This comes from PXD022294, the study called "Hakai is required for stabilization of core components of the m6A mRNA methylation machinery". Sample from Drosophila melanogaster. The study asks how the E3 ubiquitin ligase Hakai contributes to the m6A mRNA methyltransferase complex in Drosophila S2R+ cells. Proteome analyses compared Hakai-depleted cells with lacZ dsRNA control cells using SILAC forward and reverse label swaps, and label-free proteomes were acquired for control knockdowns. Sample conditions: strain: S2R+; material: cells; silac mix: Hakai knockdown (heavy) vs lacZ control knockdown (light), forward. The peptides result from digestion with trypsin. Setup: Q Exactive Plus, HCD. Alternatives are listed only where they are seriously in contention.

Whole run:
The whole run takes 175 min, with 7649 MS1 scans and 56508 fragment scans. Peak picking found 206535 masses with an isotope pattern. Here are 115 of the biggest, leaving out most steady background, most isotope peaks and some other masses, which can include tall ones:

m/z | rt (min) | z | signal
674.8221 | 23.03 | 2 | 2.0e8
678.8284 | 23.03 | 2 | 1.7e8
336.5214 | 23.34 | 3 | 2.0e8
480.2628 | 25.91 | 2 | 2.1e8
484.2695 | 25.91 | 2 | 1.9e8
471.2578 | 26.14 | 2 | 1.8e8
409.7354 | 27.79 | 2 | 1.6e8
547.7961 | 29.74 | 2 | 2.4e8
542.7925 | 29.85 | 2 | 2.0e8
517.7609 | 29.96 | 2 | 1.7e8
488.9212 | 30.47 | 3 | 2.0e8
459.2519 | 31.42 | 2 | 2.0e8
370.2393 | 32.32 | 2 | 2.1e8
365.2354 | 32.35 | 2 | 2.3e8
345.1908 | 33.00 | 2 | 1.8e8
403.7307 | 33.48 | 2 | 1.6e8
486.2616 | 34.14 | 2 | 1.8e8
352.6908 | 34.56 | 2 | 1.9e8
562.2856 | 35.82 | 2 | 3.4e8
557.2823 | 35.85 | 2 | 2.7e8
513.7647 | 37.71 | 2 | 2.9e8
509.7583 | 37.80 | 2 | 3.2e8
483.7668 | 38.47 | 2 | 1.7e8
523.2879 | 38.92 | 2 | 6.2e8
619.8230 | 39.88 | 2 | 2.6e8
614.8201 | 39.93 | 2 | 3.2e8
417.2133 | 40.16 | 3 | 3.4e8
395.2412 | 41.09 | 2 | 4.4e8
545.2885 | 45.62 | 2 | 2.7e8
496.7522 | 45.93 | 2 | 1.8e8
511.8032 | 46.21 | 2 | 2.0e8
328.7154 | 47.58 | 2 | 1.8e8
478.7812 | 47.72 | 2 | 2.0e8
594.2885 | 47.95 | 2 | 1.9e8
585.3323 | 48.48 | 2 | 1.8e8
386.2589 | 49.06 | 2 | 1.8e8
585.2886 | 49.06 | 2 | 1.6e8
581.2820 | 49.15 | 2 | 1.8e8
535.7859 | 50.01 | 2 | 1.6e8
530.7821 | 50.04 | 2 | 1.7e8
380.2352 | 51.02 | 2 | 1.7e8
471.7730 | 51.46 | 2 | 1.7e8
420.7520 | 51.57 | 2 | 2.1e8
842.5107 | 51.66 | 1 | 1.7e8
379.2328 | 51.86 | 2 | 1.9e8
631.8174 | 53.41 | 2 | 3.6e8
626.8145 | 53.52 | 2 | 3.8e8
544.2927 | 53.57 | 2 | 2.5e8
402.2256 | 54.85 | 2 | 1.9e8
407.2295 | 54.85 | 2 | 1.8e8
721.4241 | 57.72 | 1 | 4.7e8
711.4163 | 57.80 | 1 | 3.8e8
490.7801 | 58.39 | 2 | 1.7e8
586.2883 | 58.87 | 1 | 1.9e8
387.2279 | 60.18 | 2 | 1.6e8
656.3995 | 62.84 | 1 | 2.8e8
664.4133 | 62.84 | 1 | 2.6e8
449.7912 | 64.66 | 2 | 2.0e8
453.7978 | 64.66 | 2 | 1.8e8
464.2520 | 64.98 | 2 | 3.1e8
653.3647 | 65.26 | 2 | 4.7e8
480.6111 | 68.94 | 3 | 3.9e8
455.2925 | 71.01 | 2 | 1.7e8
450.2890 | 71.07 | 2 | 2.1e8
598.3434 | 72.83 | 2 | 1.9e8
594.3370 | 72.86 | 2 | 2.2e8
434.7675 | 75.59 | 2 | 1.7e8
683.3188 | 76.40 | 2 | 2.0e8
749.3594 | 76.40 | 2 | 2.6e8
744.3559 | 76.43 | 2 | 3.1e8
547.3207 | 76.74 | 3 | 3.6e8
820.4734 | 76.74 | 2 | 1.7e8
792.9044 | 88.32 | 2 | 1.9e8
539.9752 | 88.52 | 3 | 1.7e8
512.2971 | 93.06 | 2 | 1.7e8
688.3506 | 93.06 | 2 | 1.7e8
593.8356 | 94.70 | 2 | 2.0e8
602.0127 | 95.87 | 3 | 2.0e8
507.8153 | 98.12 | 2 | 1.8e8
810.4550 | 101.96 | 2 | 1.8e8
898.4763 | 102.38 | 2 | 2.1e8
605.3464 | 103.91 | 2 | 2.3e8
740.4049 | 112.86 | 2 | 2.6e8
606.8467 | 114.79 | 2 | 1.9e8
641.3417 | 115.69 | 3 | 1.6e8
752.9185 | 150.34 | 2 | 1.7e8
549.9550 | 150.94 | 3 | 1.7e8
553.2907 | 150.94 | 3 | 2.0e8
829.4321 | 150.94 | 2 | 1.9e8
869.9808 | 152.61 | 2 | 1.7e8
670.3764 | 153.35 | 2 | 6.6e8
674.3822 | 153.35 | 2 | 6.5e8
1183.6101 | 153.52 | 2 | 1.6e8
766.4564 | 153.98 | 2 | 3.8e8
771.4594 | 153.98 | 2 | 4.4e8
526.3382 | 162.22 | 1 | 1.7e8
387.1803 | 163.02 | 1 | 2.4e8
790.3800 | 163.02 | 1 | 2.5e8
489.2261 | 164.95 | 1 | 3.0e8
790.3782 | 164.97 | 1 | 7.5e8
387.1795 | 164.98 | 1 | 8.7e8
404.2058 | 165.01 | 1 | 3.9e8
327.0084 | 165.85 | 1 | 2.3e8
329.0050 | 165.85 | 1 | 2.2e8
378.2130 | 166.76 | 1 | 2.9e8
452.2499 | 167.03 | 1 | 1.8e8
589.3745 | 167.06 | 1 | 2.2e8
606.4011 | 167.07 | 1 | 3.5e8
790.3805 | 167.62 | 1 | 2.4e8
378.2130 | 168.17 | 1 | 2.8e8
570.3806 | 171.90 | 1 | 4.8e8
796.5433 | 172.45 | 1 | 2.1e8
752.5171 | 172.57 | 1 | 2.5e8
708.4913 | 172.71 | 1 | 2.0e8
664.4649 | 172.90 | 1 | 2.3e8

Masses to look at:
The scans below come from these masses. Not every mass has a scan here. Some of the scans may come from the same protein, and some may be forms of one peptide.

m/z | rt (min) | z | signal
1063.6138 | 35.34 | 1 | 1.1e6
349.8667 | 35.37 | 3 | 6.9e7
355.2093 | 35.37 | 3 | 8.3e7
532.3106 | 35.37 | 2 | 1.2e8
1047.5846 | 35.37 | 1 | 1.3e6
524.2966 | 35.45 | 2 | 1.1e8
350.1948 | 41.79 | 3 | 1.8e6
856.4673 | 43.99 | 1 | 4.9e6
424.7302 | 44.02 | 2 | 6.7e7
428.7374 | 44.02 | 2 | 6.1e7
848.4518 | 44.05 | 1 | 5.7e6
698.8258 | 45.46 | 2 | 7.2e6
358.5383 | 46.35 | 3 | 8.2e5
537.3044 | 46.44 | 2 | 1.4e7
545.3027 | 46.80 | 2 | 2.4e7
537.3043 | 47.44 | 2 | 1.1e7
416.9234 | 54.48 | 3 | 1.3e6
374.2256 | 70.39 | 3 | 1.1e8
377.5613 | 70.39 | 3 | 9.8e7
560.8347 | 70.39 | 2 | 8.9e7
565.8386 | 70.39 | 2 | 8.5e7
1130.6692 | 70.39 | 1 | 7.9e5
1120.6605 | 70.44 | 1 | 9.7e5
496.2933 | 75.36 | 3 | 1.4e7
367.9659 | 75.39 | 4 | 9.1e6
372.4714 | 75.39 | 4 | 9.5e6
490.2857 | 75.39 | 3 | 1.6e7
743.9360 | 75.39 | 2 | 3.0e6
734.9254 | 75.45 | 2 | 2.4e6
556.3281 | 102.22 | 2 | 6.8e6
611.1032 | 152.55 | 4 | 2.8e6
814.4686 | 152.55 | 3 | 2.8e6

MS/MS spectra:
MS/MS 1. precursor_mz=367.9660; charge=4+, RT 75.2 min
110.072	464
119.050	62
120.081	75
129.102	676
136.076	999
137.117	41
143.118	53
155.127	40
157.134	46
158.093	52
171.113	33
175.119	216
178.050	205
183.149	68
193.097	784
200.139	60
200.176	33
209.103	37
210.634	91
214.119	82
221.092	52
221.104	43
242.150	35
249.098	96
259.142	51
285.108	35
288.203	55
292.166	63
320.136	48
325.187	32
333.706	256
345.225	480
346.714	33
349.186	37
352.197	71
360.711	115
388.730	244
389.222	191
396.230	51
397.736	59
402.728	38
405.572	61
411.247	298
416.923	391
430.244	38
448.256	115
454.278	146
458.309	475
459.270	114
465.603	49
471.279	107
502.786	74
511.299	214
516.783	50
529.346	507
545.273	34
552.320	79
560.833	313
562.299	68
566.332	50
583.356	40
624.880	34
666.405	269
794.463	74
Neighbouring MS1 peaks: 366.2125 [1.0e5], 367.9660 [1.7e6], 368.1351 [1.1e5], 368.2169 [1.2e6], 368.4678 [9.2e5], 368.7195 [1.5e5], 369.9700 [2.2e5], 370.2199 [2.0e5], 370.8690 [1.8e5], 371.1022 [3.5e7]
Rank 1: GYKVNLQHALGLR 0.99
What each peak is:
175.119	y1 +R
288.203	y2 +L
345.225	y3 +G
458.309	y4 +L
529.346	y5 +A
666.405	y6 +H
333.706	y6^2+
794.463	y7 +Q
397.736	y7^2+
454.278	y8^2+ +L
511.299	y9^2+ +N
560.833	y10^2+ +V
624.880	y11^2+ +K
416.923	y11^3+
471.279	y12^3+ +Y
221.092	b2 +GY
349.186	b3 +K
448.256	b4 +V
562.299	b5 +N
158.093	y1-NH3
389.222	y7-NH3^2+
502.786	y9-NH3^2+
552.320	y10-NH3^2+
430.244	b4-H2O
545.273	b5-NH3
193.097	a2
143.118	int(LG-CO)
171.113	int(LG)
209.103	int(HA)
214.119	int(VN)
242.150	int(LQ)
292.166	int(YK)
110.072	immonium H
136.076	immonium Y

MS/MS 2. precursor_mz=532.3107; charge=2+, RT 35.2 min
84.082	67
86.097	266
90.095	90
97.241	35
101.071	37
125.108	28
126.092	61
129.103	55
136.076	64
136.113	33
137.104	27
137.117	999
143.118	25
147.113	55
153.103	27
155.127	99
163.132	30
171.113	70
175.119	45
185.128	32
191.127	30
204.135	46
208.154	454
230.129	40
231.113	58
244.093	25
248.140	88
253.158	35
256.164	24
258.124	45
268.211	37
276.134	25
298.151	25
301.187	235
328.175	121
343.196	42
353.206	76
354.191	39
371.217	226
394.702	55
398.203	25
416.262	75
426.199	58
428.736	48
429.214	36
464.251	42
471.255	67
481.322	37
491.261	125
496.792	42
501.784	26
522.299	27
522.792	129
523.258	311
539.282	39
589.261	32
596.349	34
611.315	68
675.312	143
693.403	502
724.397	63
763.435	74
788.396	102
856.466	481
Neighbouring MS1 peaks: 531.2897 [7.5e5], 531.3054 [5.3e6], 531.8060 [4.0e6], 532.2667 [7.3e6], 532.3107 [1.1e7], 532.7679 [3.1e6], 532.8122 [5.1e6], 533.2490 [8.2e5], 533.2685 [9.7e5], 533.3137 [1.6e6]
Rank 1: AK[+8.0142]YPDNVLK[+8.0142] 0.99
What each peak is:
155.127	y1 +K[+8.0142]
268.211	y2 +L
481.322	y4 +NV
596.349	y5 +D
693.403	y6 +P
856.466	y7 +Y
428.736	y7^2+
496.792	y8^2+ +K[+8.0142]
208.154	b2 +AK[+8.0142]
371.217	b3 +Y
137.117	y1-H2O
191.127	b2-NH3
353.206	b3-H2O
354.191	b3-NH3
426.199	int(PDNV)
539.282	int(PDNVL)
86.097	immonium L/I
136.076	immonium Y

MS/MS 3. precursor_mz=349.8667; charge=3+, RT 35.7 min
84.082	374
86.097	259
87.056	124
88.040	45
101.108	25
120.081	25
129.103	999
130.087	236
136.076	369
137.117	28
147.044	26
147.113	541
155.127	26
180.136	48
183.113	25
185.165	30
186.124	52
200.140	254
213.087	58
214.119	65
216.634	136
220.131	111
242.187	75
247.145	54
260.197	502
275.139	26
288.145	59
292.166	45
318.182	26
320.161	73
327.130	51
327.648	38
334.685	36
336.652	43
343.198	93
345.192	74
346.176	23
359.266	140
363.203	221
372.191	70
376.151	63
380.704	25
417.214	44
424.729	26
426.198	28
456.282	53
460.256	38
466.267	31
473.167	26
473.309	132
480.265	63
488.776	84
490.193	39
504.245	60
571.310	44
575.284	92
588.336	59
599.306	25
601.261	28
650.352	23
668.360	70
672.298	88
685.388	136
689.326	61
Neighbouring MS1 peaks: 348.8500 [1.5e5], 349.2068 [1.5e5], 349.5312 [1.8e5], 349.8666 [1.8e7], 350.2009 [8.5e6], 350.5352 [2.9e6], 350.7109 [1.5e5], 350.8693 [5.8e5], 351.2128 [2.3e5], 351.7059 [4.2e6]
Rank 1: AKYPDNVLK 0.99
What each peak is:
147.113	y1 +K
260.197	y2 +L
359.266	y3 +V
180.136	y3^2+
473.309	y4 +N
588.336	y5 +D
685.388	y6 +P
343.198	y6^2+
424.729	y7^2+ +Y
488.776	y8^2+ +K
200.140	b2 +AK
363.203	b3 +Y
460.256	b4 +P
575.284	b5 +D
288.145	b5^2+
689.326	b6 +N
129.103	y1-H2O
130.087	y1-NH3
242.187	y2-H2O
456.282	y4-NH3
571.310	y5-NH3
668.360	y6-NH3
334.685	y6-NH3^2+
480.265	y8-NH3^2+
183.113	b2-NH3
345.192	b3-H2O
346.176	b3-NH3
672.298	b6-NH3
336.652	b6-NH3^2+
186.124	int(NV-CO)
213.087	int(PD)
214.119	int(NV)
292.166	int(KY)
327.130	int(PDN)
376.151	int(YPD)
426.198	int(PDNV)
490.193	int(YPDN)
504.245	int(KYPD)
84.082	immonium K-NH3
86.097	immonium L/I
87.056	immonium N
88.040	immonium D
101.108	immonium K
136.076	immonium Y

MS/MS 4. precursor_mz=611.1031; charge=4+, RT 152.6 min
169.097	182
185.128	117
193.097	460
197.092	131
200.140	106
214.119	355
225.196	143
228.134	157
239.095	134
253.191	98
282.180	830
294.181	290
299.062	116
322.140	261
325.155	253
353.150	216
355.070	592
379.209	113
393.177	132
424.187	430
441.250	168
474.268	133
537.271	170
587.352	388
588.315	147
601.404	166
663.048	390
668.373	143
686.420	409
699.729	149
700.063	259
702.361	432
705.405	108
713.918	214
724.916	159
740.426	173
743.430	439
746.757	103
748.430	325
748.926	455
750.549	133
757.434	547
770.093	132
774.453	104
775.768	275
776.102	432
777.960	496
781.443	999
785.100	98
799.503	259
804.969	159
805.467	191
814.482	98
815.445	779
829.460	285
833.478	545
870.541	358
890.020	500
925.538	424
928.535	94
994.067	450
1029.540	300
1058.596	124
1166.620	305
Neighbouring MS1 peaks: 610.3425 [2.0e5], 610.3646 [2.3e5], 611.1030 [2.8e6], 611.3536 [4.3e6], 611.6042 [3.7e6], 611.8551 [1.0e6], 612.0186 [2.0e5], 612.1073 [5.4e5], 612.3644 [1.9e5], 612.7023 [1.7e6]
Rank 1: VNLQHALGLRLPNSILNFFFK 0.99
What each peak is:
294.181	y2 +FK
441.250	y3 +F
588.315	y4 +F
702.361	y5 +N
815.445	y6 +L
928.535	y7 +I
748.430	y12^2+
804.969	y13^2+ +L
890.020	y15^2+ +LG
925.538	y16^2+ +A
994.067	y17^2+ +H
663.048	y17^3+
743.430	y19^3+ +LQ
781.443	y20^3+ +N
214.119	b2 +VN
713.918	b13^2+
757.434	b14^2+ +S
197.092	b2-NH3
705.405	b13-NH3^2+
748.926	b14-NH3^2+
805.467	b15-NH3^2+
185.128	int(AL)
200.140	int(NL-CO)
228.134	int(NL)
379.209	int(LQH)

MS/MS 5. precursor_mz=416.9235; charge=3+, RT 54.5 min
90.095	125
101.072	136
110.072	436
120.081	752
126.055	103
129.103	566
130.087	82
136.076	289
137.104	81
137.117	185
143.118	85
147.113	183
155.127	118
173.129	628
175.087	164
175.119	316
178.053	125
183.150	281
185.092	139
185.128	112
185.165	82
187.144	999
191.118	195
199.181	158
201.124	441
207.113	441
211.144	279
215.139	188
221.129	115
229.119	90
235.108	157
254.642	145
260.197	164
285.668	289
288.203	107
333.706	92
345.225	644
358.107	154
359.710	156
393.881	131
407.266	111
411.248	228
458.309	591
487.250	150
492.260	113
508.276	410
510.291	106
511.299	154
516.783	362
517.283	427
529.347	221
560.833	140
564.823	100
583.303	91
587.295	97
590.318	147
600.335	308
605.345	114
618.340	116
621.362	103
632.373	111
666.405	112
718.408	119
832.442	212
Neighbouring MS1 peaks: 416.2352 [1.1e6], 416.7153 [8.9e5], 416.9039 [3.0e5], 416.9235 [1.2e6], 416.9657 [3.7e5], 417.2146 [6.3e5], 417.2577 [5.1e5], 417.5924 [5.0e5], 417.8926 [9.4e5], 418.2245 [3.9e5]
Compared with scan 1, this peptide measures about 220.09 Da lighter. Shared peaks include scan 1's y2, y3, y4, y5, y6, y6^2+, y9^2+ and y10^2+.
Rank 1: KVNLQHALGLR 0.99
What each peak is:
175.119	y1 +R
288.203	y2 +L
345.225	y3 +G
458.309	y4 +L
529.347	y5 +A
666.405	y6 +H
333.706	y6^2+
511.299	y9^2+ +NLQ
560.833	y10^2+ +V
211.144	b2-NH3
411.248	prec-NH3^3+
101.072	immonium Q
110.072	immonium H

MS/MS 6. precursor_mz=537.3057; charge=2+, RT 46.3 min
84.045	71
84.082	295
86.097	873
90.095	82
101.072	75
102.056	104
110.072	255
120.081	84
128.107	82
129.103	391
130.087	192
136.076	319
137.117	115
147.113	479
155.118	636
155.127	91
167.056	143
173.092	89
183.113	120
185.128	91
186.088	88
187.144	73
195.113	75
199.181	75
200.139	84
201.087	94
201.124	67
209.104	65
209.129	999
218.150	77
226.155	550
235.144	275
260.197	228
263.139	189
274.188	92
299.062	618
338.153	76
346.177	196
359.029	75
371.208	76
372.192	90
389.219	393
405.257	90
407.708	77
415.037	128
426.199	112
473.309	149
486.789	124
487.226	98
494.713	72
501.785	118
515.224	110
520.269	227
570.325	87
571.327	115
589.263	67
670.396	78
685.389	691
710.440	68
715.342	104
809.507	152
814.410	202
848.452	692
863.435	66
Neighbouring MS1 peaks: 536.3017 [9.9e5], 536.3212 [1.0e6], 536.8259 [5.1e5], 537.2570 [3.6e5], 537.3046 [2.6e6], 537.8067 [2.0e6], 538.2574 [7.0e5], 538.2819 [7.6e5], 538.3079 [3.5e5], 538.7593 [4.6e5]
Compared with scan 3, this peptide measures about 26.02 Da heavier. Shared peaks include scan 3's y1, y2, y4 and y6. Shifted by that mass: that scan's b2 to 226.155, b3 to 389.219, b6 to 715.342.
Rank 1: [+26.0157]-AKYPDNVLK 0.85
What each peak is:
147.113	y1 +K
260.197	y2 +L
473.309	y4 +NV
685.389	y6 +PD
848.452	y7 +Y
226.155	b2 +[+26.0157]-AK
389.219	b3 +Y
715.342	b6 +PDN
814.410	b7 +V
407.708	b7^2+
129.103	y1-H2O
130.087	y1-NH3
570.325	y5-H2O
209.129	b2-NH3
371.208	b3-H2O
372.192	b3-NH3
426.199	int(PDNV)
84.082	immonium K-NH3
86.097	immonium L/I
136.076	immonium Y

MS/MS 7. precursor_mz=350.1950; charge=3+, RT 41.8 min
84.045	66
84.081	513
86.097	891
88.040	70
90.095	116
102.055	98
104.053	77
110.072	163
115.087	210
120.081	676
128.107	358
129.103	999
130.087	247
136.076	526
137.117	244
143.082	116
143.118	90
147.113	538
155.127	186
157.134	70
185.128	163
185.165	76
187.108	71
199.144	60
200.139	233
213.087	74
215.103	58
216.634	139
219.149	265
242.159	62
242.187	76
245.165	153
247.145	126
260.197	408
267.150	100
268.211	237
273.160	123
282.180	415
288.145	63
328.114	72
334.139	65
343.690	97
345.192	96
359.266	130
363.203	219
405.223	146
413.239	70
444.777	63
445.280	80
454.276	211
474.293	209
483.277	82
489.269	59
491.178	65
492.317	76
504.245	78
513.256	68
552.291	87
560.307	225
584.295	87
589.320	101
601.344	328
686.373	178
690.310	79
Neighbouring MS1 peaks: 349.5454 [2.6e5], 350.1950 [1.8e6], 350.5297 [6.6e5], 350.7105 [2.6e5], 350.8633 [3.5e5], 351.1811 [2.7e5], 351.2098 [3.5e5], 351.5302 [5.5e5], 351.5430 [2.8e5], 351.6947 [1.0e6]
Compared with scan 3, this peptide measures about 0.98 Da heavier. Shared peaks include scan 3's b2, b3, b5^2+, y1, y2 and y3. Shifted by that mass, divided by the ion's charge: that scan's b6 to 690.310, y4 to 474.293, y5 to 589.320, y6 to 686.373, y6^2+ to 343.690.
Rank 1: AKYPDN[+0.9840]VLK 0.99
What each peak is:
147.113	y1 +K
260.197	y2 +L
359.266	y3 +V
474.293	y4 +N[+0.9840]
589.320	y5 +D
686.373	y6 +P
343.690	y6^2+
489.269	y8^2+ +KY
200.139	b2 +AK
363.203	b3 +Y
288.145	b5^2+ +PD
690.310	b6 +N[+0.9840]
129.103	y1-H2O
130.087	y1-NH3
242.187	y2-H2O
345.192	b3-H2O
328.114	int(PDN[+0.9840])
491.178	int(YPDN[+0.9840])
504.245	int(KYPD)
84.081	immonium K-NH3
86.097	immonium L/I
88.040	immonium D
136.076	immonium Y

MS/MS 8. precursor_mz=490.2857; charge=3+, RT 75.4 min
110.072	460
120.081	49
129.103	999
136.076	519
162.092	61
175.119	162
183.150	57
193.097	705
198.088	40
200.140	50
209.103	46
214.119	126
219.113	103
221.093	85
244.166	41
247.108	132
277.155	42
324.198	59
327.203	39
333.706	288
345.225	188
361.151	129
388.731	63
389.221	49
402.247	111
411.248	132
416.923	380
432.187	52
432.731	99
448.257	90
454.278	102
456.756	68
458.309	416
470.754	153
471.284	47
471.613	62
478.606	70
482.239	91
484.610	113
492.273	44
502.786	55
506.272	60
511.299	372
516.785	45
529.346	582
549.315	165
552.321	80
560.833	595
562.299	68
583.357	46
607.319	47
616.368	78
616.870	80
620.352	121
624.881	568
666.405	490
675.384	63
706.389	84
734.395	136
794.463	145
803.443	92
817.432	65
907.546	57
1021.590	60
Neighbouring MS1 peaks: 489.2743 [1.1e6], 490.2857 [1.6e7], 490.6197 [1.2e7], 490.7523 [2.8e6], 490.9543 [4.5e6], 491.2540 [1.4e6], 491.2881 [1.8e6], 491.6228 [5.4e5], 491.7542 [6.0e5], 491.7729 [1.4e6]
Same neutral mass as scan 1, at another charge and at about the same time. Recurring here: scan 1's y6, y6^2+, y7, y8^2+, y9^2+, y10^2+, y11^2+ and y11^3+.
Rank 1: GYKVNLQHALGLR 0.99
What each peak is:
175.119	y1 +R
345.225	y3 +GL
458.309	y4 +L
529.346	y5 +A
666.405	y6 +H
333.706	y6^2+
794.463	y7 +Q
907.546	y8 +L
454.278	y8^2+
1021.590	y9 +N
511.299	y9^2+
560.833	y10^2+ +V
624.881	y11^2+ +K
416.923	y11^3+
221.093	b2 +GY
448.257	b4 +KV
562.299	b5 +N
675.384	b6 +L
803.443	b7 +Q
470.754	b8^2+ +H
506.272	b9^2+ +A
389.221	y7-NH3^2+
502.786	y9-NH3^2+
552.321	y10-NH3^2+
616.368	y11-NH3^2+
193.097	a2
484.610	prec-NH3^3+
209.103	int(HA)
214.119	int(VN)
327.203	int(VNL)
110.072	immonium H
136.076	immonium Y
616.870	y11-NH3^2+ iso1

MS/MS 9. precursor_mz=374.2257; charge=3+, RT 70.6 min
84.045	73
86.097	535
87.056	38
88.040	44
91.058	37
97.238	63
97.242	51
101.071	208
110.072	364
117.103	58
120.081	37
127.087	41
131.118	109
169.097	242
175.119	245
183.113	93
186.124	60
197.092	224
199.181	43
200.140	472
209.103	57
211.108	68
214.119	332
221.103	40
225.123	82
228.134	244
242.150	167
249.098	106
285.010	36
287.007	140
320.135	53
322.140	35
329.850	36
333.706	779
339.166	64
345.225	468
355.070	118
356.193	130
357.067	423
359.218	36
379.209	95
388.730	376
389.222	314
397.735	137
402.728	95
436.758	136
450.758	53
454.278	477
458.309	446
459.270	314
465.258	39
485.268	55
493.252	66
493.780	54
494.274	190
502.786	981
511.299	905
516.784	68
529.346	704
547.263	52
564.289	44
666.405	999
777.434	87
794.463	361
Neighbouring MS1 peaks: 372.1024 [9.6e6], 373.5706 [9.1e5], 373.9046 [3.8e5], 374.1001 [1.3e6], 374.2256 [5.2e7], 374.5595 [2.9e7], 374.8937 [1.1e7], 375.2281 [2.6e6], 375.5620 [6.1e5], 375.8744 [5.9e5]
Against scan 5, the neutral mass is about 128.09 Da lighter. Recurring here: that scan's y1, y3, y4, y5, y6, y6^2+ and y9^2+.
Rank 1: VNLQHALGLR 0.99
What each peak is:
175.119	y1 +R
345.225	y3 +GL
458.309	y4 +L
529.346	y5 +A
666.405	y6 +H
333.706	y6^2+
794.463	y7 +Q
397.735	y7^2+
454.278	y8^2+ +L
511.299	y9^2+ +N
214.119	b2 +VN
777.434	y7-NH3
389.222	y7-NH3^2+
502.786	y9-NH3^2+
197.092	b2-NH3
186.124	a2
200.140	int(NL-CO)
209.103	int(HA)
228.134	int(NL)
242.150	int(LQ)
356.193	int(NLQ)
379.209	int(LQH)
493.252	int(NLQH)
84.045	immonium Q-NH3
86.097	immonium L/I
87.056	immonium N
101.071	immonium Q
110.072	immonium H

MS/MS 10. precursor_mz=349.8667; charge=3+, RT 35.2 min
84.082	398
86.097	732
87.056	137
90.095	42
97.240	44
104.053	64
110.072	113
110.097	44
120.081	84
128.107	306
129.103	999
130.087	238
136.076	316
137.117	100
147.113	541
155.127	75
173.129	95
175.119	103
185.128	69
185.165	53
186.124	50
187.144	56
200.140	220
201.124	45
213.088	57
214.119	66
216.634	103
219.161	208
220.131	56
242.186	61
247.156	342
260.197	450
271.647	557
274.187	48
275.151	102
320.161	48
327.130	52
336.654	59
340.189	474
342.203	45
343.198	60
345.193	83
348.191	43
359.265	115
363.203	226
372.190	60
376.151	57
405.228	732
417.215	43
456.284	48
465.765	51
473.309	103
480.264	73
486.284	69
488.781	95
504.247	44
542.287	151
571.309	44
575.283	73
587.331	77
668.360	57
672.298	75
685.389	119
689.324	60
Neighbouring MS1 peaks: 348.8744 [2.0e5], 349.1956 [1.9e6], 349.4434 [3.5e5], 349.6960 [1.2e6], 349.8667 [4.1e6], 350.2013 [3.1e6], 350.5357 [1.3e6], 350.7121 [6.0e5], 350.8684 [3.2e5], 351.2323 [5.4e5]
The same precursor as scan 3 and at about the same time. The peaks in common include scan 3's b6, y1, y2, y3, y4, y6, y6^2+ and y8^2+.
Rank 1: AKYPDNVLK 0.99
What each peak is:
147.113	y1 +K
260.197	y2 +L
359.265	y3 +V
473.309	y4 +N
685.389	y6 +PD
343.198	y6^2+
488.781	y8^2+ +KY
200.140	b2 +AK
363.203	b3 +Y
575.283	b5 +PD
689.324	b6 +N
129.103	y1-H2O
130.087	y1-NH3
242.186	y2-H2O
456.284	y4-NH3
571.309	y5-NH3
668.360	y6-NH3
480.264	y8-NH3^2+
345.193	b3-H2O
672.298	b6-NH3
336.654	b6-NH3^2+
327.130	int(PDN)
376.151	int(YPD)
504.247	int(KYPD)
84.082	immonium K-NH3
86.097	immonium L/I
87.056	immonium N
136.076	immonium Y

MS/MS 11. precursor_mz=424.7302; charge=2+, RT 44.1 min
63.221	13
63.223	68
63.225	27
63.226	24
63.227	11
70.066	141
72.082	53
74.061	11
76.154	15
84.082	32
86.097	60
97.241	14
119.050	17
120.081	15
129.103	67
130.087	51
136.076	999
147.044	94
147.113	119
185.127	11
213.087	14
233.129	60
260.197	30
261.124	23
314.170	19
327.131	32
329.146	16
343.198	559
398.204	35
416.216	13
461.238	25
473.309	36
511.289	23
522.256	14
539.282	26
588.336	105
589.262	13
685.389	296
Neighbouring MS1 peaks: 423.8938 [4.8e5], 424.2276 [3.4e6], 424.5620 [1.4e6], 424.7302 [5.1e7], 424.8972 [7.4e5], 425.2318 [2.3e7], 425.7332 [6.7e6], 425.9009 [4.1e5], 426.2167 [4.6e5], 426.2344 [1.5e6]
Compared with scan 3, this peptide measures about 199.13 Da lighter. Recurring here: scan 3's y1, y2, y4, y5, y6 and y6^2+. Shifted by that mass: scan 3's b4 to 261.124 (b2 here).
Rank 1: YPDNVLK 0.99
What each peak is:
147.113	y1 +K
260.197	y2 +L
473.309	y4 +NV
588.336	y5 +D
685.389	y6 +P
343.198	y6^2+
261.124	b2 +YP
589.262	b5 +DNV
129.103	y1-H2O
130.087	y1-NH3
233.129	a2
416.216	prec-NH3^2+
213.087	int(PD)
327.131	int(PDN)
329.146	int(DNV)
539.282	int(PDNVL)
70.066	immonium P
72.082	immonium V
84.082	immonium K-NH3
86.097	immonium L/I
136.076	immonium Y

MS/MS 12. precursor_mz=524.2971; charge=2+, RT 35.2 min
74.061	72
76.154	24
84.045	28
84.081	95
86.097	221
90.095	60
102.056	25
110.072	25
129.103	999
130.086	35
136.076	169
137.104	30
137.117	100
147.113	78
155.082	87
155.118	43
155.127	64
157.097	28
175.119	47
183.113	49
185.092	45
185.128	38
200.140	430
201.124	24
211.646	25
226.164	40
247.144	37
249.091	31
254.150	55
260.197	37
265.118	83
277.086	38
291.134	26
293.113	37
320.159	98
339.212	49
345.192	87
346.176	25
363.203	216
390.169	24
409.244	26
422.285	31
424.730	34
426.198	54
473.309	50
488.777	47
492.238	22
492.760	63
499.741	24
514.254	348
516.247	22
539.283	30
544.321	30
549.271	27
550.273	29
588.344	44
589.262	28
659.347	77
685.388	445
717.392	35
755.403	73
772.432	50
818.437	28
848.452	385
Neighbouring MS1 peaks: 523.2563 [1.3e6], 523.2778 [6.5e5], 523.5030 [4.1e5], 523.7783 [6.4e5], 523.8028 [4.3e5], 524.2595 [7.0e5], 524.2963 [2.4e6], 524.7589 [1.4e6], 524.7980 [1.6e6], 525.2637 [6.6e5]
Same neutral mass as scan 3, at another charge and at about the same time. Recurring here: scan 3's b2, b3, y1, y2, y4, y6, y7^2+ and y8^2+.
Rank 1: AKYPDNVLK 0.99
What each peak is:
147.113	y1 +K
260.197	y2 +L
473.309	y4 +NV
685.388	y6 +PD
848.452	y7 +Y
424.730	y7^2+
488.777	y8^2+ +K
200.140	b2 +AK
363.203	b3 +Y
129.103	y1-H2O
130.086	y1-NH3
183.113	b2-NH3
345.192	b3-H2O
346.176	b3-NH3
426.198	int(PDNV)
539.283	int(PDNVL)
84.081	immonium K-NH3
86.097	immonium L/I
136.076	immonium Y

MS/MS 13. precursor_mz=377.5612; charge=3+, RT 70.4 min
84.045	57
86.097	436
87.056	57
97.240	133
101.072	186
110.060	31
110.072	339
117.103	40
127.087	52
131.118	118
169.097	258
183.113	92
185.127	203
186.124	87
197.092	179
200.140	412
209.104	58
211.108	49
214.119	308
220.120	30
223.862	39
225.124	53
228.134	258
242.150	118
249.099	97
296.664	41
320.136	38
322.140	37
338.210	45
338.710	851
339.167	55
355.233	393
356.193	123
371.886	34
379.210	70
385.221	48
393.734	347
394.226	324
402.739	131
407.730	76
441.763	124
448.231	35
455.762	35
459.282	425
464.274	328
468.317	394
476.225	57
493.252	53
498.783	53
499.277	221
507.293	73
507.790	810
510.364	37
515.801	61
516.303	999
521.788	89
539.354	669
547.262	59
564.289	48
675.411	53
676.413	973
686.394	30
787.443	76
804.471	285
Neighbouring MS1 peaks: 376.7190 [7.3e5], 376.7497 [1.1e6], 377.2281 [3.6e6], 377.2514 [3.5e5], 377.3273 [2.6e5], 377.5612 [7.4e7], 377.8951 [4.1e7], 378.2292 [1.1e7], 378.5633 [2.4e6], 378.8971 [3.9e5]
Against scan 9, the neutral mass is about 10.01 Da heavier. The peaks in common include scan 9's b2. Moved by the same mass: that scan's y1 to 185.127, y3 to 355.233, y4 to 468.317, y5 to 539.354, y6 to 676.413.
Rank 1: VNLQHALGLR[+10.0083] 0.98
What each peak is:
185.127	y1 +R[+10.0083]
355.233	y3 +GL
468.317	y4 +L
539.354	y5 +A
676.413	y6 +H
338.710	y6^2+
804.471	y7 +Q
402.739	y7^2+
459.282	y8^2+ +L
516.303	y9^2+ +N
214.119	b2 +VN
296.664	b5^2+ +LQH
338.210	y3-NH3
787.443	y7-NH3
394.226	y7-NH3^2+
507.790	y9-NH3^2+
197.092	b2-NH3
186.124	a2
371.886	prec-NH3^3+
200.140	int(NL-CO)
209.104	int(HA)
228.134	int(NL)
242.150	int(LQ)
356.193	int(NLQ)
379.210	int(LQH)
493.252	int(NLQH)
84.045	immonium Q-NH3
86.097	immonium L/I
87.056	immonium N
101.072	immonium Q
110.072	immonium H

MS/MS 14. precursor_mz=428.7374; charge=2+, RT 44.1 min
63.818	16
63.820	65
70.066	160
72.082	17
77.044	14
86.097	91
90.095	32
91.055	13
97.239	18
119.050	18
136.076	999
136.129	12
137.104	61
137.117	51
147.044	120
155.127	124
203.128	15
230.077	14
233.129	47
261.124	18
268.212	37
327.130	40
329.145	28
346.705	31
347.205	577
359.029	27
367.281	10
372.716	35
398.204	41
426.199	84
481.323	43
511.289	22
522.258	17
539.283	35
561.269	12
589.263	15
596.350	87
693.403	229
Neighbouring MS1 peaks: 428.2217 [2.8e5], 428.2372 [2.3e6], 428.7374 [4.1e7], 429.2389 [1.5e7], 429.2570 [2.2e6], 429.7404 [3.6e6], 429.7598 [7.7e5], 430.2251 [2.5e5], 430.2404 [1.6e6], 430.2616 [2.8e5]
Relative to scan 11, the neutral mass is about 8.01 Da heavier. Recurring here: scan 11's b2 and b5. Shifted by that mass: that scan's y1 to 155.127, y2 to 268.212, y4 to 481.323, y5 to 596.350, y6 to 693.403.
Rank 1: YPDNVLK[+8.0142] 0.99
What each peak is:
155.127	y1 +K[+8.0142]
268.212	y2 +L
367.281	y3 +V
481.323	y4 +N
596.350	y5 +D
693.403	y6 +P
347.205	y6^2+
261.124	b2 +YP
589.263	b5 +DNV
137.117	y1-H2O
233.129	a2
561.269	a5
230.077	int(DN)
327.130	int(PDN)
329.145	int(DNV)
426.199	int(PDNV)
539.283	int(PDNVL)
70.066	immonium P
72.082	immonium V
86.097	immonium L/I
136.076	immonium Y

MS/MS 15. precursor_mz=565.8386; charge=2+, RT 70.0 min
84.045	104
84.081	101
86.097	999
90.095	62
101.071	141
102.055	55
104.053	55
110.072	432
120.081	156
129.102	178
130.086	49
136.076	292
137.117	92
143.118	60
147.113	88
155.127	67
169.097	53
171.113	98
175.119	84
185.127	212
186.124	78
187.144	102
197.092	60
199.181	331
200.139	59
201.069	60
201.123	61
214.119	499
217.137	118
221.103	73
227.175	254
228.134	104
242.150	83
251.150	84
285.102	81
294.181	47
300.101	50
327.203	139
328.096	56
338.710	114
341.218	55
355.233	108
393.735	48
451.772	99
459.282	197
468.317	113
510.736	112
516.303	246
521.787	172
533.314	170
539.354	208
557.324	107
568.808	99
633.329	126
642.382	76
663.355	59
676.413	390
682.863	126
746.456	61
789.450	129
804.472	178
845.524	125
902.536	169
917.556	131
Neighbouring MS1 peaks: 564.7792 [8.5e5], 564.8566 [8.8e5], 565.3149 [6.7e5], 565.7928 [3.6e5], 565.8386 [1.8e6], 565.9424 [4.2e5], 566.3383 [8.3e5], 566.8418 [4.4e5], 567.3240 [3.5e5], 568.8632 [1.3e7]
Same neutral mass as scan 13, at another charge and at about the same time. The peaks in common include scan 13's y3, y4, y5, y6, y6^2+, y7, y8^2+ and y9^2+.
Rank 1: VNLQHALGLR[+10.0083] 0.99
What each peak is:
185.127	y1 +R[+10.0083]
355.233	y3 +GL
468.317	y4 +L
539.354	y5 +A
676.413	y6 +H
338.710	y6^2+
804.472	y7 +Q
917.556	y8 +L
459.282	y8^2+
516.303	y9^2+ +N
214.119	b2 +VN
327.203	b3 +L
663.355	b6 +QHA
197.092	b2-NH3
186.124	a2
557.324	prec-NH3^2+
143.118	int(LG-CO)
171.113	int(LG)
200.139	int(NL-CO)
228.134	int(NL)
242.150	int(LQ)
84.045	immonium Q-NH3
86.097	immonium L/I
101.071	immonium Q
110.072	immonium H

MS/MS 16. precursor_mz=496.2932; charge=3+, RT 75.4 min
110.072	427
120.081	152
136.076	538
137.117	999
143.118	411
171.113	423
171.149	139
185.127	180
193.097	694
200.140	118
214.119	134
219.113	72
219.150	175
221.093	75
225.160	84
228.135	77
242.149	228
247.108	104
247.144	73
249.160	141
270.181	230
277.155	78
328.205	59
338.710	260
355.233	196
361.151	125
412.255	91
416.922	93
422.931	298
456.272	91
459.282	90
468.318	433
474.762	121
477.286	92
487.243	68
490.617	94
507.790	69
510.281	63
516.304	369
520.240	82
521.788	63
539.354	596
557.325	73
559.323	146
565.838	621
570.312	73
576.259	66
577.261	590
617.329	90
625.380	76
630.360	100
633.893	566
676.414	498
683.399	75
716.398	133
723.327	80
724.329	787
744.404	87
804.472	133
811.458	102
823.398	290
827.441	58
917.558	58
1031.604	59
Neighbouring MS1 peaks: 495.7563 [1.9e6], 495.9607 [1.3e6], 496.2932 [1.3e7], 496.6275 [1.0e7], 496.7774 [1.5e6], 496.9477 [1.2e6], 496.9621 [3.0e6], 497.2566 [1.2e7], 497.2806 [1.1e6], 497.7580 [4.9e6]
Compared with scan 8, this peptide measures about 18.02 Da heavier. The peaks in common include that scan's b2. Shifted by that mass, divided by the ion's charge: scan 8's y11^2+ to 633.893, y11^3+ to 422.931.
Rank 1: GYK[+8.0142]VNLQHALGLR[+10.0083] 0.99
What each peak is:
185.127	y1 +R[+10.0083]
355.233	y3 +GL
468.318	y4 +L
539.354	y5 +A
270.181	y5^2+
676.414	y6 +H
338.710	y6^2+
804.472	y7 +Q
917.558	y8 +L
459.282	y8^2+
1031.604	y9 +N
516.304	y9^2+
565.838	y10^2+ +V
633.893	y11^2+ +K[+8.0142]
422.931	y11^3+
477.286	y12^3+ +Y
221.093	b2 +GY
456.272	b4 +K[+8.0142]V
570.312	b5 +N
683.399	b6 +L
811.458	b7 +Q
474.762	b8^2+ +H
510.281	b9^2+ +A
507.790	y9-NH3^2+
557.325	y10-NH3^2+
625.380	y11-NH3^2+
193.097	a2
490.617	prec-NH3^3+
143.118	int(LG-CO)
171.113	int(LG)
200.140	int(NL-CO)
214.119	int(VN)
228.135	int(NL)
242.149	int(LQ)
110.072	immonium H
136.076	immonium Y

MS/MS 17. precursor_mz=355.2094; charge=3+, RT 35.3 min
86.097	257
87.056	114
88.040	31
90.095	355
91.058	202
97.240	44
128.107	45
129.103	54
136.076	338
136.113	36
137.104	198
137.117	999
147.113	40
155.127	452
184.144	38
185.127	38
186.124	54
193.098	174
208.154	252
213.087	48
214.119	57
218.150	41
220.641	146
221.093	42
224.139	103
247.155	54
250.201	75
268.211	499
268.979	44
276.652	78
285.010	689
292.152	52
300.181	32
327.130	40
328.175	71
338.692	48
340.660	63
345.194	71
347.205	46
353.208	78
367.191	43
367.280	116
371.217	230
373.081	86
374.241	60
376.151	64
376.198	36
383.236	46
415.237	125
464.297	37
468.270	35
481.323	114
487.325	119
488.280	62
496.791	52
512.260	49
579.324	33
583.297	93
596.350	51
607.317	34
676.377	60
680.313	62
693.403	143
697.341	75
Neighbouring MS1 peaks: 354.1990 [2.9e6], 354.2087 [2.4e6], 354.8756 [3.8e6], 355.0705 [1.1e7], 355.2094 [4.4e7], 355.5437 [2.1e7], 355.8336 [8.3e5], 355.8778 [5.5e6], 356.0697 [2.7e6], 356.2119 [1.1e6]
The same neutral mass as scan 2, at another charge and at about the same time. Shared peaks include scan 2's b2, b3, y1, y2, y4, y5, y6 and y8^2+.
Rank 1: AK[+8.0142]YPDNVLK[+8.0142] 0.99
What each peak is:
155.127	y1 +K[+8.0142]
268.211	y2 +L
367.280	y3 +V
184.144	y3^2+
481.323	y4 +N
596.350	y5 +D
693.403	y6 +P
347.205	y6^2+
496.791	y8^2+ +K[+8.0142]Y
208.154	b2 +AK[+8.0142]
371.217	b3 +Y
468.270	b4 +P
583.297	b5 +D
292.152	b5^2+
697.341	b6 +N
137.117	y1-H2O
250.201	y2-H2O
464.297	y4-NH3
579.324	y5-NH3
676.377	y6-NH3
338.692	y6-NH3^2+
488.280	y8-NH3^2+
353.208	b3-H2O
680.313	b6-NH3
340.660	b6-NH3^2+
186.124	int(NV-CO)
213.087	int(PD)
214.119	int(NV)
300.181	int(K[+8.0142]Y)
327.130	int(PDN)
376.151	int(YPD)
512.260	int(K[+8.0142]YPD)
86.097	immonium L/I
87.056	immonium N
88.040	immonium D
136.076	immonium Y

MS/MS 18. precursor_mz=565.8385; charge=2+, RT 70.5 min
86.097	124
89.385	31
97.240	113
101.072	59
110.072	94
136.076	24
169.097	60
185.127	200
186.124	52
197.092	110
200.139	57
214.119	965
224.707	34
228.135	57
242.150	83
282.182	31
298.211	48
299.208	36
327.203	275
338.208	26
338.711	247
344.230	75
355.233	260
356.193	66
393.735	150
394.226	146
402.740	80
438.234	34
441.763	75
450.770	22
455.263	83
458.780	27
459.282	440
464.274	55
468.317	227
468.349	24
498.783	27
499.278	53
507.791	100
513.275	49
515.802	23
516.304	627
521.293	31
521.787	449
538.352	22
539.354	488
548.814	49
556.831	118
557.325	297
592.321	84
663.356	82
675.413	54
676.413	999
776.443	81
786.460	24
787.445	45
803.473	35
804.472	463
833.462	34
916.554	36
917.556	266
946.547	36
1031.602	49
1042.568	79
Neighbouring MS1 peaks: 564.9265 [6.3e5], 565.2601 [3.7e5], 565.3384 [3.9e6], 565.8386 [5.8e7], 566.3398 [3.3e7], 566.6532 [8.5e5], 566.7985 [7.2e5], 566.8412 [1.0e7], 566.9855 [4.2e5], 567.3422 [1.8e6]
Same precursor as scan 15 and at about the same time. The peaks in common include that scan's y4, y5, y6, y6^2+, y7, y8, y8^2+ and y9^2+.
Rank 1: VNLQHALGLR[+10.0083] 0.99
What each peak is:
185.127	y1 +R[+10.0083]
298.211	y2 +L
355.233	y3 +G
468.317	y4 +L
539.354	y5 +A
676.413	y6 +H
338.711	y6^2+
804.472	y7 +Q
402.740	y7^2+
917.556	y8 +L
459.282	y8^2+
1031.602	y9 +N
516.304	y9^2+
214.119	b2 +VN
327.203	b3 +L
455.263	b4 +Q
592.321	b5 +H
663.356	b6 +A
776.443	b7 +L
833.462	b8 +G
946.547	b9 +L
338.208	y3-NH3
787.445	y7-NH3
394.226	y7-NH3^2+
450.770	y8-NH3^2+
507.791	y9-NH3^2+
197.092	b2-NH3
438.234	b4-NH3
186.124	a2
299.208	a3
556.831	prec-H2O^2+
557.325	prec-NH3^2+
200.139	int(NL-CO)
228.135	int(NL)
242.150	int(LQ)
356.193	int(NLQ)
86.097	immonium L/I
101.072	immonium Q
110.072	immonium H

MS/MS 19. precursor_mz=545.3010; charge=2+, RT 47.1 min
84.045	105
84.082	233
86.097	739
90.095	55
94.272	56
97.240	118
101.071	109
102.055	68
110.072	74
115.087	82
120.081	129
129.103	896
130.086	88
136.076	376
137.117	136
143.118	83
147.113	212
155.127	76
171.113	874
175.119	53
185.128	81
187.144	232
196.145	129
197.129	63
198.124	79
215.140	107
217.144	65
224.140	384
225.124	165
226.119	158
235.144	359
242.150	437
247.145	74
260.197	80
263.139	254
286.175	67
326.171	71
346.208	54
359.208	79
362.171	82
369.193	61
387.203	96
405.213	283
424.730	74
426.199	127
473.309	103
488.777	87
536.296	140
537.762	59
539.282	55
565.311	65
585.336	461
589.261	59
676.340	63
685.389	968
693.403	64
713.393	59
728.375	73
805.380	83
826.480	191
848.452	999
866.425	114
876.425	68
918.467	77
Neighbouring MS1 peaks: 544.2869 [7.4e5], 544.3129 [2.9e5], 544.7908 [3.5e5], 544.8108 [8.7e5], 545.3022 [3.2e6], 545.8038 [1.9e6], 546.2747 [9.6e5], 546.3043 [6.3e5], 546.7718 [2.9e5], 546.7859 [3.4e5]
Relative to scan 12, the neutral mass is about 42.01 Da heavier. The peaks in common include that scan's y1, y2, y4, y6, y7, y7^2+ and y8^2+. Moved by the same mass: scan 12's b2 to 242.150, b3 to 405.213.
Rank 1: [+42.0106]-AKYPDNVLK 0.85
What each peak is:
147.113	y1 +K
260.197	y2 +L
473.309	y4 +NV
685.389	y6 +PD
848.452	y7 +Y
424.730	y7^2+
488.777	y8^2+ +K
242.150	b2 +[+42.0106]-AK
405.213	b3 +Y
129.103	y1-H2O
130.086	y1-NH3
224.140	b2-H2O
225.124	b2-NH3
387.203	b3-H2O
536.296	prec-H2O^2+
426.199	int(PDNV)
539.282	int(PDNVL)
84.082	immonium K-NH3
86.097	immonium L/I
136.076	immonium Y

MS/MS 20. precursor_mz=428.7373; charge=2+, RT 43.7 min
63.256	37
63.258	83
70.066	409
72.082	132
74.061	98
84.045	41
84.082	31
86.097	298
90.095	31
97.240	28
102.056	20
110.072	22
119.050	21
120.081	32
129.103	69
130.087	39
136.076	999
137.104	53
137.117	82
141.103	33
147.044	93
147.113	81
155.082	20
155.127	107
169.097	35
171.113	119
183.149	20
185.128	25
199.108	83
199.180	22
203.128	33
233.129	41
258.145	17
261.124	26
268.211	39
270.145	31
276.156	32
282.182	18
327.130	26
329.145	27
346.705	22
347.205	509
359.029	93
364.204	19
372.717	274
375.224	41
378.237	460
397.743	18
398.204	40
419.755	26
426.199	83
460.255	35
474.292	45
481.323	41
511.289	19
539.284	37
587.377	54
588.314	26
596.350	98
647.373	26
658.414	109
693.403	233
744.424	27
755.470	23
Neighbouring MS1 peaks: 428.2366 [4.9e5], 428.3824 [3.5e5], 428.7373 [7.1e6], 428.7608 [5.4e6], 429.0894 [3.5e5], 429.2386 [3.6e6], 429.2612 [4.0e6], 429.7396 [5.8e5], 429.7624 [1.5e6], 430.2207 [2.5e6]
Same precursor as scan 14 and at about the same time. Recurring here: scan 14's b2, y1, y2, y4, y5, y6 and y6^2+.
Rank 1: YPDNVLK[+8.0142] 0.98
What each peak is:
155.127	y1 +K[+8.0142]
268.211	y2 +L
481.323	y4 +NV
596.350	y5 +D
693.403	y6 +P
347.205	y6^2+
261.124	b2 +YP
137.117	y1-H2O
233.129	a2
327.130	int(PDN)
329.145	int(DNV)
426.199	int(PDNV)
539.284	int(PDNVL)
70.066	immonium P
72.082	immonium V
86.097	immonium L/I
136.076	immonium Y

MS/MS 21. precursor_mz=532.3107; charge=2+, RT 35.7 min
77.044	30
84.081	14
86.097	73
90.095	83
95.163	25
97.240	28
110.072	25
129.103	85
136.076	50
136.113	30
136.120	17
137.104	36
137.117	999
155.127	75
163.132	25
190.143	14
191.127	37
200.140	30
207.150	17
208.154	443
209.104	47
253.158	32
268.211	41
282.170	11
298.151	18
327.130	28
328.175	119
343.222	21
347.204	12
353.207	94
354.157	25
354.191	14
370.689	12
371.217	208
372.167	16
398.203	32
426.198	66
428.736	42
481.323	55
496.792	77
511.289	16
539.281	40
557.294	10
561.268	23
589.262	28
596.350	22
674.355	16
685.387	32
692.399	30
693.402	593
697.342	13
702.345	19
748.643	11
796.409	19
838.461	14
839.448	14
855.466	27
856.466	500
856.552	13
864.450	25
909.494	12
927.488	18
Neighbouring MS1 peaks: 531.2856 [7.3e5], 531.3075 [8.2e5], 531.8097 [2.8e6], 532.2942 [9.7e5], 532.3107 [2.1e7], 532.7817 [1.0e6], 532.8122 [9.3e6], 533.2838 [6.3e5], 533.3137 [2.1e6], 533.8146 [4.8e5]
Same precursor as scan 2 and at about the same time. Recurring here: scan 2's y1, y2, y4, y5, y6, y7, y7^2+ and y8^2+.
Rank 1: AK[+8.0142]YPDNVLK[+8.0142] 0.99
What each peak is:
155.127	y1 +K[+8.0142]
268.211	y2 +L
481.323	y4 +NV
596.350	y5 +D
693.402	y6 +P
347.204	y6^2+
856.466	y7 +Y
428.736	y7^2+
496.792	y8^2+ +K[+8.0142]
208.154	b2 +AK[+8.0142]
371.217	b3 +Y
697.342	b6 +PDN
796.409	b7 +V
909.494	b8 +L
137.117	y1-H2O
838.461	y7-H2O
839.448	y7-NH3
190.143	b2-H2O
191.127	b2-NH3
353.207	b3-H2O
354.191	b3-NH3
343.222	a3
327.130	int(PDN)
426.198	int(PDNV)
539.281	int(PDNVL)
86.097	immonium L/I
136.076	immonium Y

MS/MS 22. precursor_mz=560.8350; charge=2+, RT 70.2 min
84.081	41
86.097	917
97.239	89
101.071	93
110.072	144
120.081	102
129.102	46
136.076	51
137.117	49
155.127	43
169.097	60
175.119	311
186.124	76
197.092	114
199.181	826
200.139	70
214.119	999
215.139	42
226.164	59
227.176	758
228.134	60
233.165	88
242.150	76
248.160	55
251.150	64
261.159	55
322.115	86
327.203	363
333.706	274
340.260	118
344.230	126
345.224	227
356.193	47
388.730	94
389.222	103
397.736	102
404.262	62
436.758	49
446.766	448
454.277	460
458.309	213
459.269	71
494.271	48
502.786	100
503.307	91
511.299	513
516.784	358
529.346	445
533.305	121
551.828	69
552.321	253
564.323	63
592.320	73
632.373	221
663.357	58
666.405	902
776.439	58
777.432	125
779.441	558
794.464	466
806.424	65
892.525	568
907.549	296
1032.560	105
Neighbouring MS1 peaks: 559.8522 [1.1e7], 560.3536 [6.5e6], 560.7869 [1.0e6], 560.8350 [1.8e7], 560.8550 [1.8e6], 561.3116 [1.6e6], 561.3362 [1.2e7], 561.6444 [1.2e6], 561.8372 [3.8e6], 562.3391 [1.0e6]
The same neutral mass as scan 9, in a different charge state and at about the same time. The peaks in common include that scan's y4, y5, y6, y6^2+, y7, y7^2+, y8^2+ and y9^2+.
Rank 1: VNLQHALGLR 0.99
What each peak is:
175.119	y1 +R
345.224	y3 +GL
458.309	y4 +L
529.346	y5 +A
666.405	y6 +H
333.706	y6^2+
794.464	y7 +Q
397.736	y7^2+
907.549	y8 +L
454.277	y8^2+
511.299	y9^2+ +N
214.119	b2 +VN
327.203	b3 +L
592.320	b5 +QH
663.357	b6 +A
776.439	b7 +L
777.432	y7-NH3
389.222	y7-NH3^2+
502.786	y9-NH3^2+
197.092	b2-NH3
186.124	a2
564.323	a5
551.828	prec-H2O^2+
552.321	prec-NH3^2+
200.139	int(NL-CO)
228.134	int(NL)
242.150	int(LQ)
356.193	int(NLQ)
86.097	immonium L/I
101.071	immonium Q
110.072	immonium H
Apparently also in the isolation window: IIIFVETKR (2+), giving b2 227.176, b3 340.260, y3 404.262, y4 533.305, y5 632.373, y6 779.441, y7 892.525

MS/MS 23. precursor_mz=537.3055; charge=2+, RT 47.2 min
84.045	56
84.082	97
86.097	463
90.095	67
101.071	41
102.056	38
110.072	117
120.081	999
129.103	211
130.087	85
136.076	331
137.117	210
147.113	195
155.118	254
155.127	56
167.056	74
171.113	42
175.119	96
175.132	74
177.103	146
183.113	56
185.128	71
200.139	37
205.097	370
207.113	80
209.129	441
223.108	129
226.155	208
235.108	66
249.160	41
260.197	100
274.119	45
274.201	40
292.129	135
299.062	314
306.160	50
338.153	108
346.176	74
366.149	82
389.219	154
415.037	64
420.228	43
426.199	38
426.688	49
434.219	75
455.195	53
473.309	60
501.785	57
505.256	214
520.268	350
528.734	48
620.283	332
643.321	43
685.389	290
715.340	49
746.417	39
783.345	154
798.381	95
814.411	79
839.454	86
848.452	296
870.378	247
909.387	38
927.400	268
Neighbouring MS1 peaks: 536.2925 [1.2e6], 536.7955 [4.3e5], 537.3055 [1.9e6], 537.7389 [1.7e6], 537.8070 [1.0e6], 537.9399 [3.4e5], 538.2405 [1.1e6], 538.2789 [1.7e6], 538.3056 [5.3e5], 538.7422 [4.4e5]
The same precursor as scan 6. The peaks in common include that scan's b3, b6, b7, y1, y2, y4, y6 and y7.
Rank 1: [+26.0157]-AKYPDNVLK 0.65
What each peak is:
147.113	y1 +K
260.197	y2 +L
473.309	y4 +NV
685.389	y6 +PD
848.452	y7 +Y
226.155	b2 +[+26.0157]-AK
389.219	b3 +Y
715.340	b6 +PDN
814.411	b7 +V
129.103	y1-H2O
130.087	y1-NH3
209.129	b2-NH3
426.199	int(PDNV)
84.082	immonium K-NH3
86.097	immonium L/I
136.076	immonium Y

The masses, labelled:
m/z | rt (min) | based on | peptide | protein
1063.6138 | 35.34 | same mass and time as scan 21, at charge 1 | AK[+8.0142]YPDNVLK[+8.0142] | fax
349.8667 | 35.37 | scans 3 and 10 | AKYPDNVLK | fax
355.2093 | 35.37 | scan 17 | AK[+8.0142]YPDNVLK[+8.0142] | fax
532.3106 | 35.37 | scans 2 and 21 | AK[+8.0142]YPDNVLK[+8.0142] | fax
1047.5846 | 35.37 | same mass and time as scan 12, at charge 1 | AKYPDNVLK | fax
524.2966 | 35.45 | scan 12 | AKYPDNVLK | fax
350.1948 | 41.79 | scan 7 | AKYPDN[+0.9840]VLK | fax
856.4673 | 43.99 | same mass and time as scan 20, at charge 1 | YPDNVLK[+8.0142] | fax
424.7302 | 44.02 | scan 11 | YPDNVLK | fax
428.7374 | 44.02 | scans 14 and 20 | YPDNVLK[+8.0142] | fax
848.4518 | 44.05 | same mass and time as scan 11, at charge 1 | YPDNVLK | fax
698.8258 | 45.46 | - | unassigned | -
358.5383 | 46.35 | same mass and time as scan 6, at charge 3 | [+26.0157]-AKYPDNVLK | fax
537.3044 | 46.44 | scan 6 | [+26.0157]-AKYPDNVLK | fax
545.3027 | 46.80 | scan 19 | [+42.0106]-AKYPDNVLK | fax
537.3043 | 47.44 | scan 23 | [+26.0157]-AKYPDNVLK (uncertain) | fax, if the peptide is right
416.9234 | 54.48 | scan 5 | KVNLQHALGLR | fax
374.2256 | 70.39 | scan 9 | VNLQHALGLR | fax
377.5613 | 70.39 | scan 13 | VNLQHALGLR[+10.0083] | fax
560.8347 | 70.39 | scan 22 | VNLQHALGLR | fax
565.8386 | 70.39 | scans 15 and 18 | VNLQHALGLR[+10.0083] | fax
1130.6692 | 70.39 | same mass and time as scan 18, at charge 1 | VNLQHALGLR[+10.0083] | fax
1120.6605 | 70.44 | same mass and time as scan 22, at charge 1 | VNLQHALGLR | fax
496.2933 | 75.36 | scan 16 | GYK[+8.0142]VNLQHALGLR[+10.0083] | fax
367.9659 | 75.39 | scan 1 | GYKVNLQHALGLR | fax
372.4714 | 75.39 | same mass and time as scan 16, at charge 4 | GYK[+8.0142]VNLQHALGLR[+10.0083] | fax
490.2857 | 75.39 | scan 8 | GYKVNLQHALGLR | fax
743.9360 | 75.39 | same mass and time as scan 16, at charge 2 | GYK[+8.0142]VNLQHALGLR[+10.0083] | fax
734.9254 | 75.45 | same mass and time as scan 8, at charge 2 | GYKVNLQHALGLR | fax
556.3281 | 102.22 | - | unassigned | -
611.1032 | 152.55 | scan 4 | VNLQHALGLRLPNSILNFFFK | fax
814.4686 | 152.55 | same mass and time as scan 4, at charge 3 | VNLQHALGLRLPNSILNFFFK | fax

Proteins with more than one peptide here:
- Scans 1, 2, 3, 4, 5, 6, 7, 8, 9, 10, 11, 12, 13, 14, 15, 16, 17, 18, 19, 20, 21 and 22: 6 peptides of Failed axon connections (fax, Q95RI5). These scans cover residues 214-246 of its 418 residues. Scan 23 may belong here too.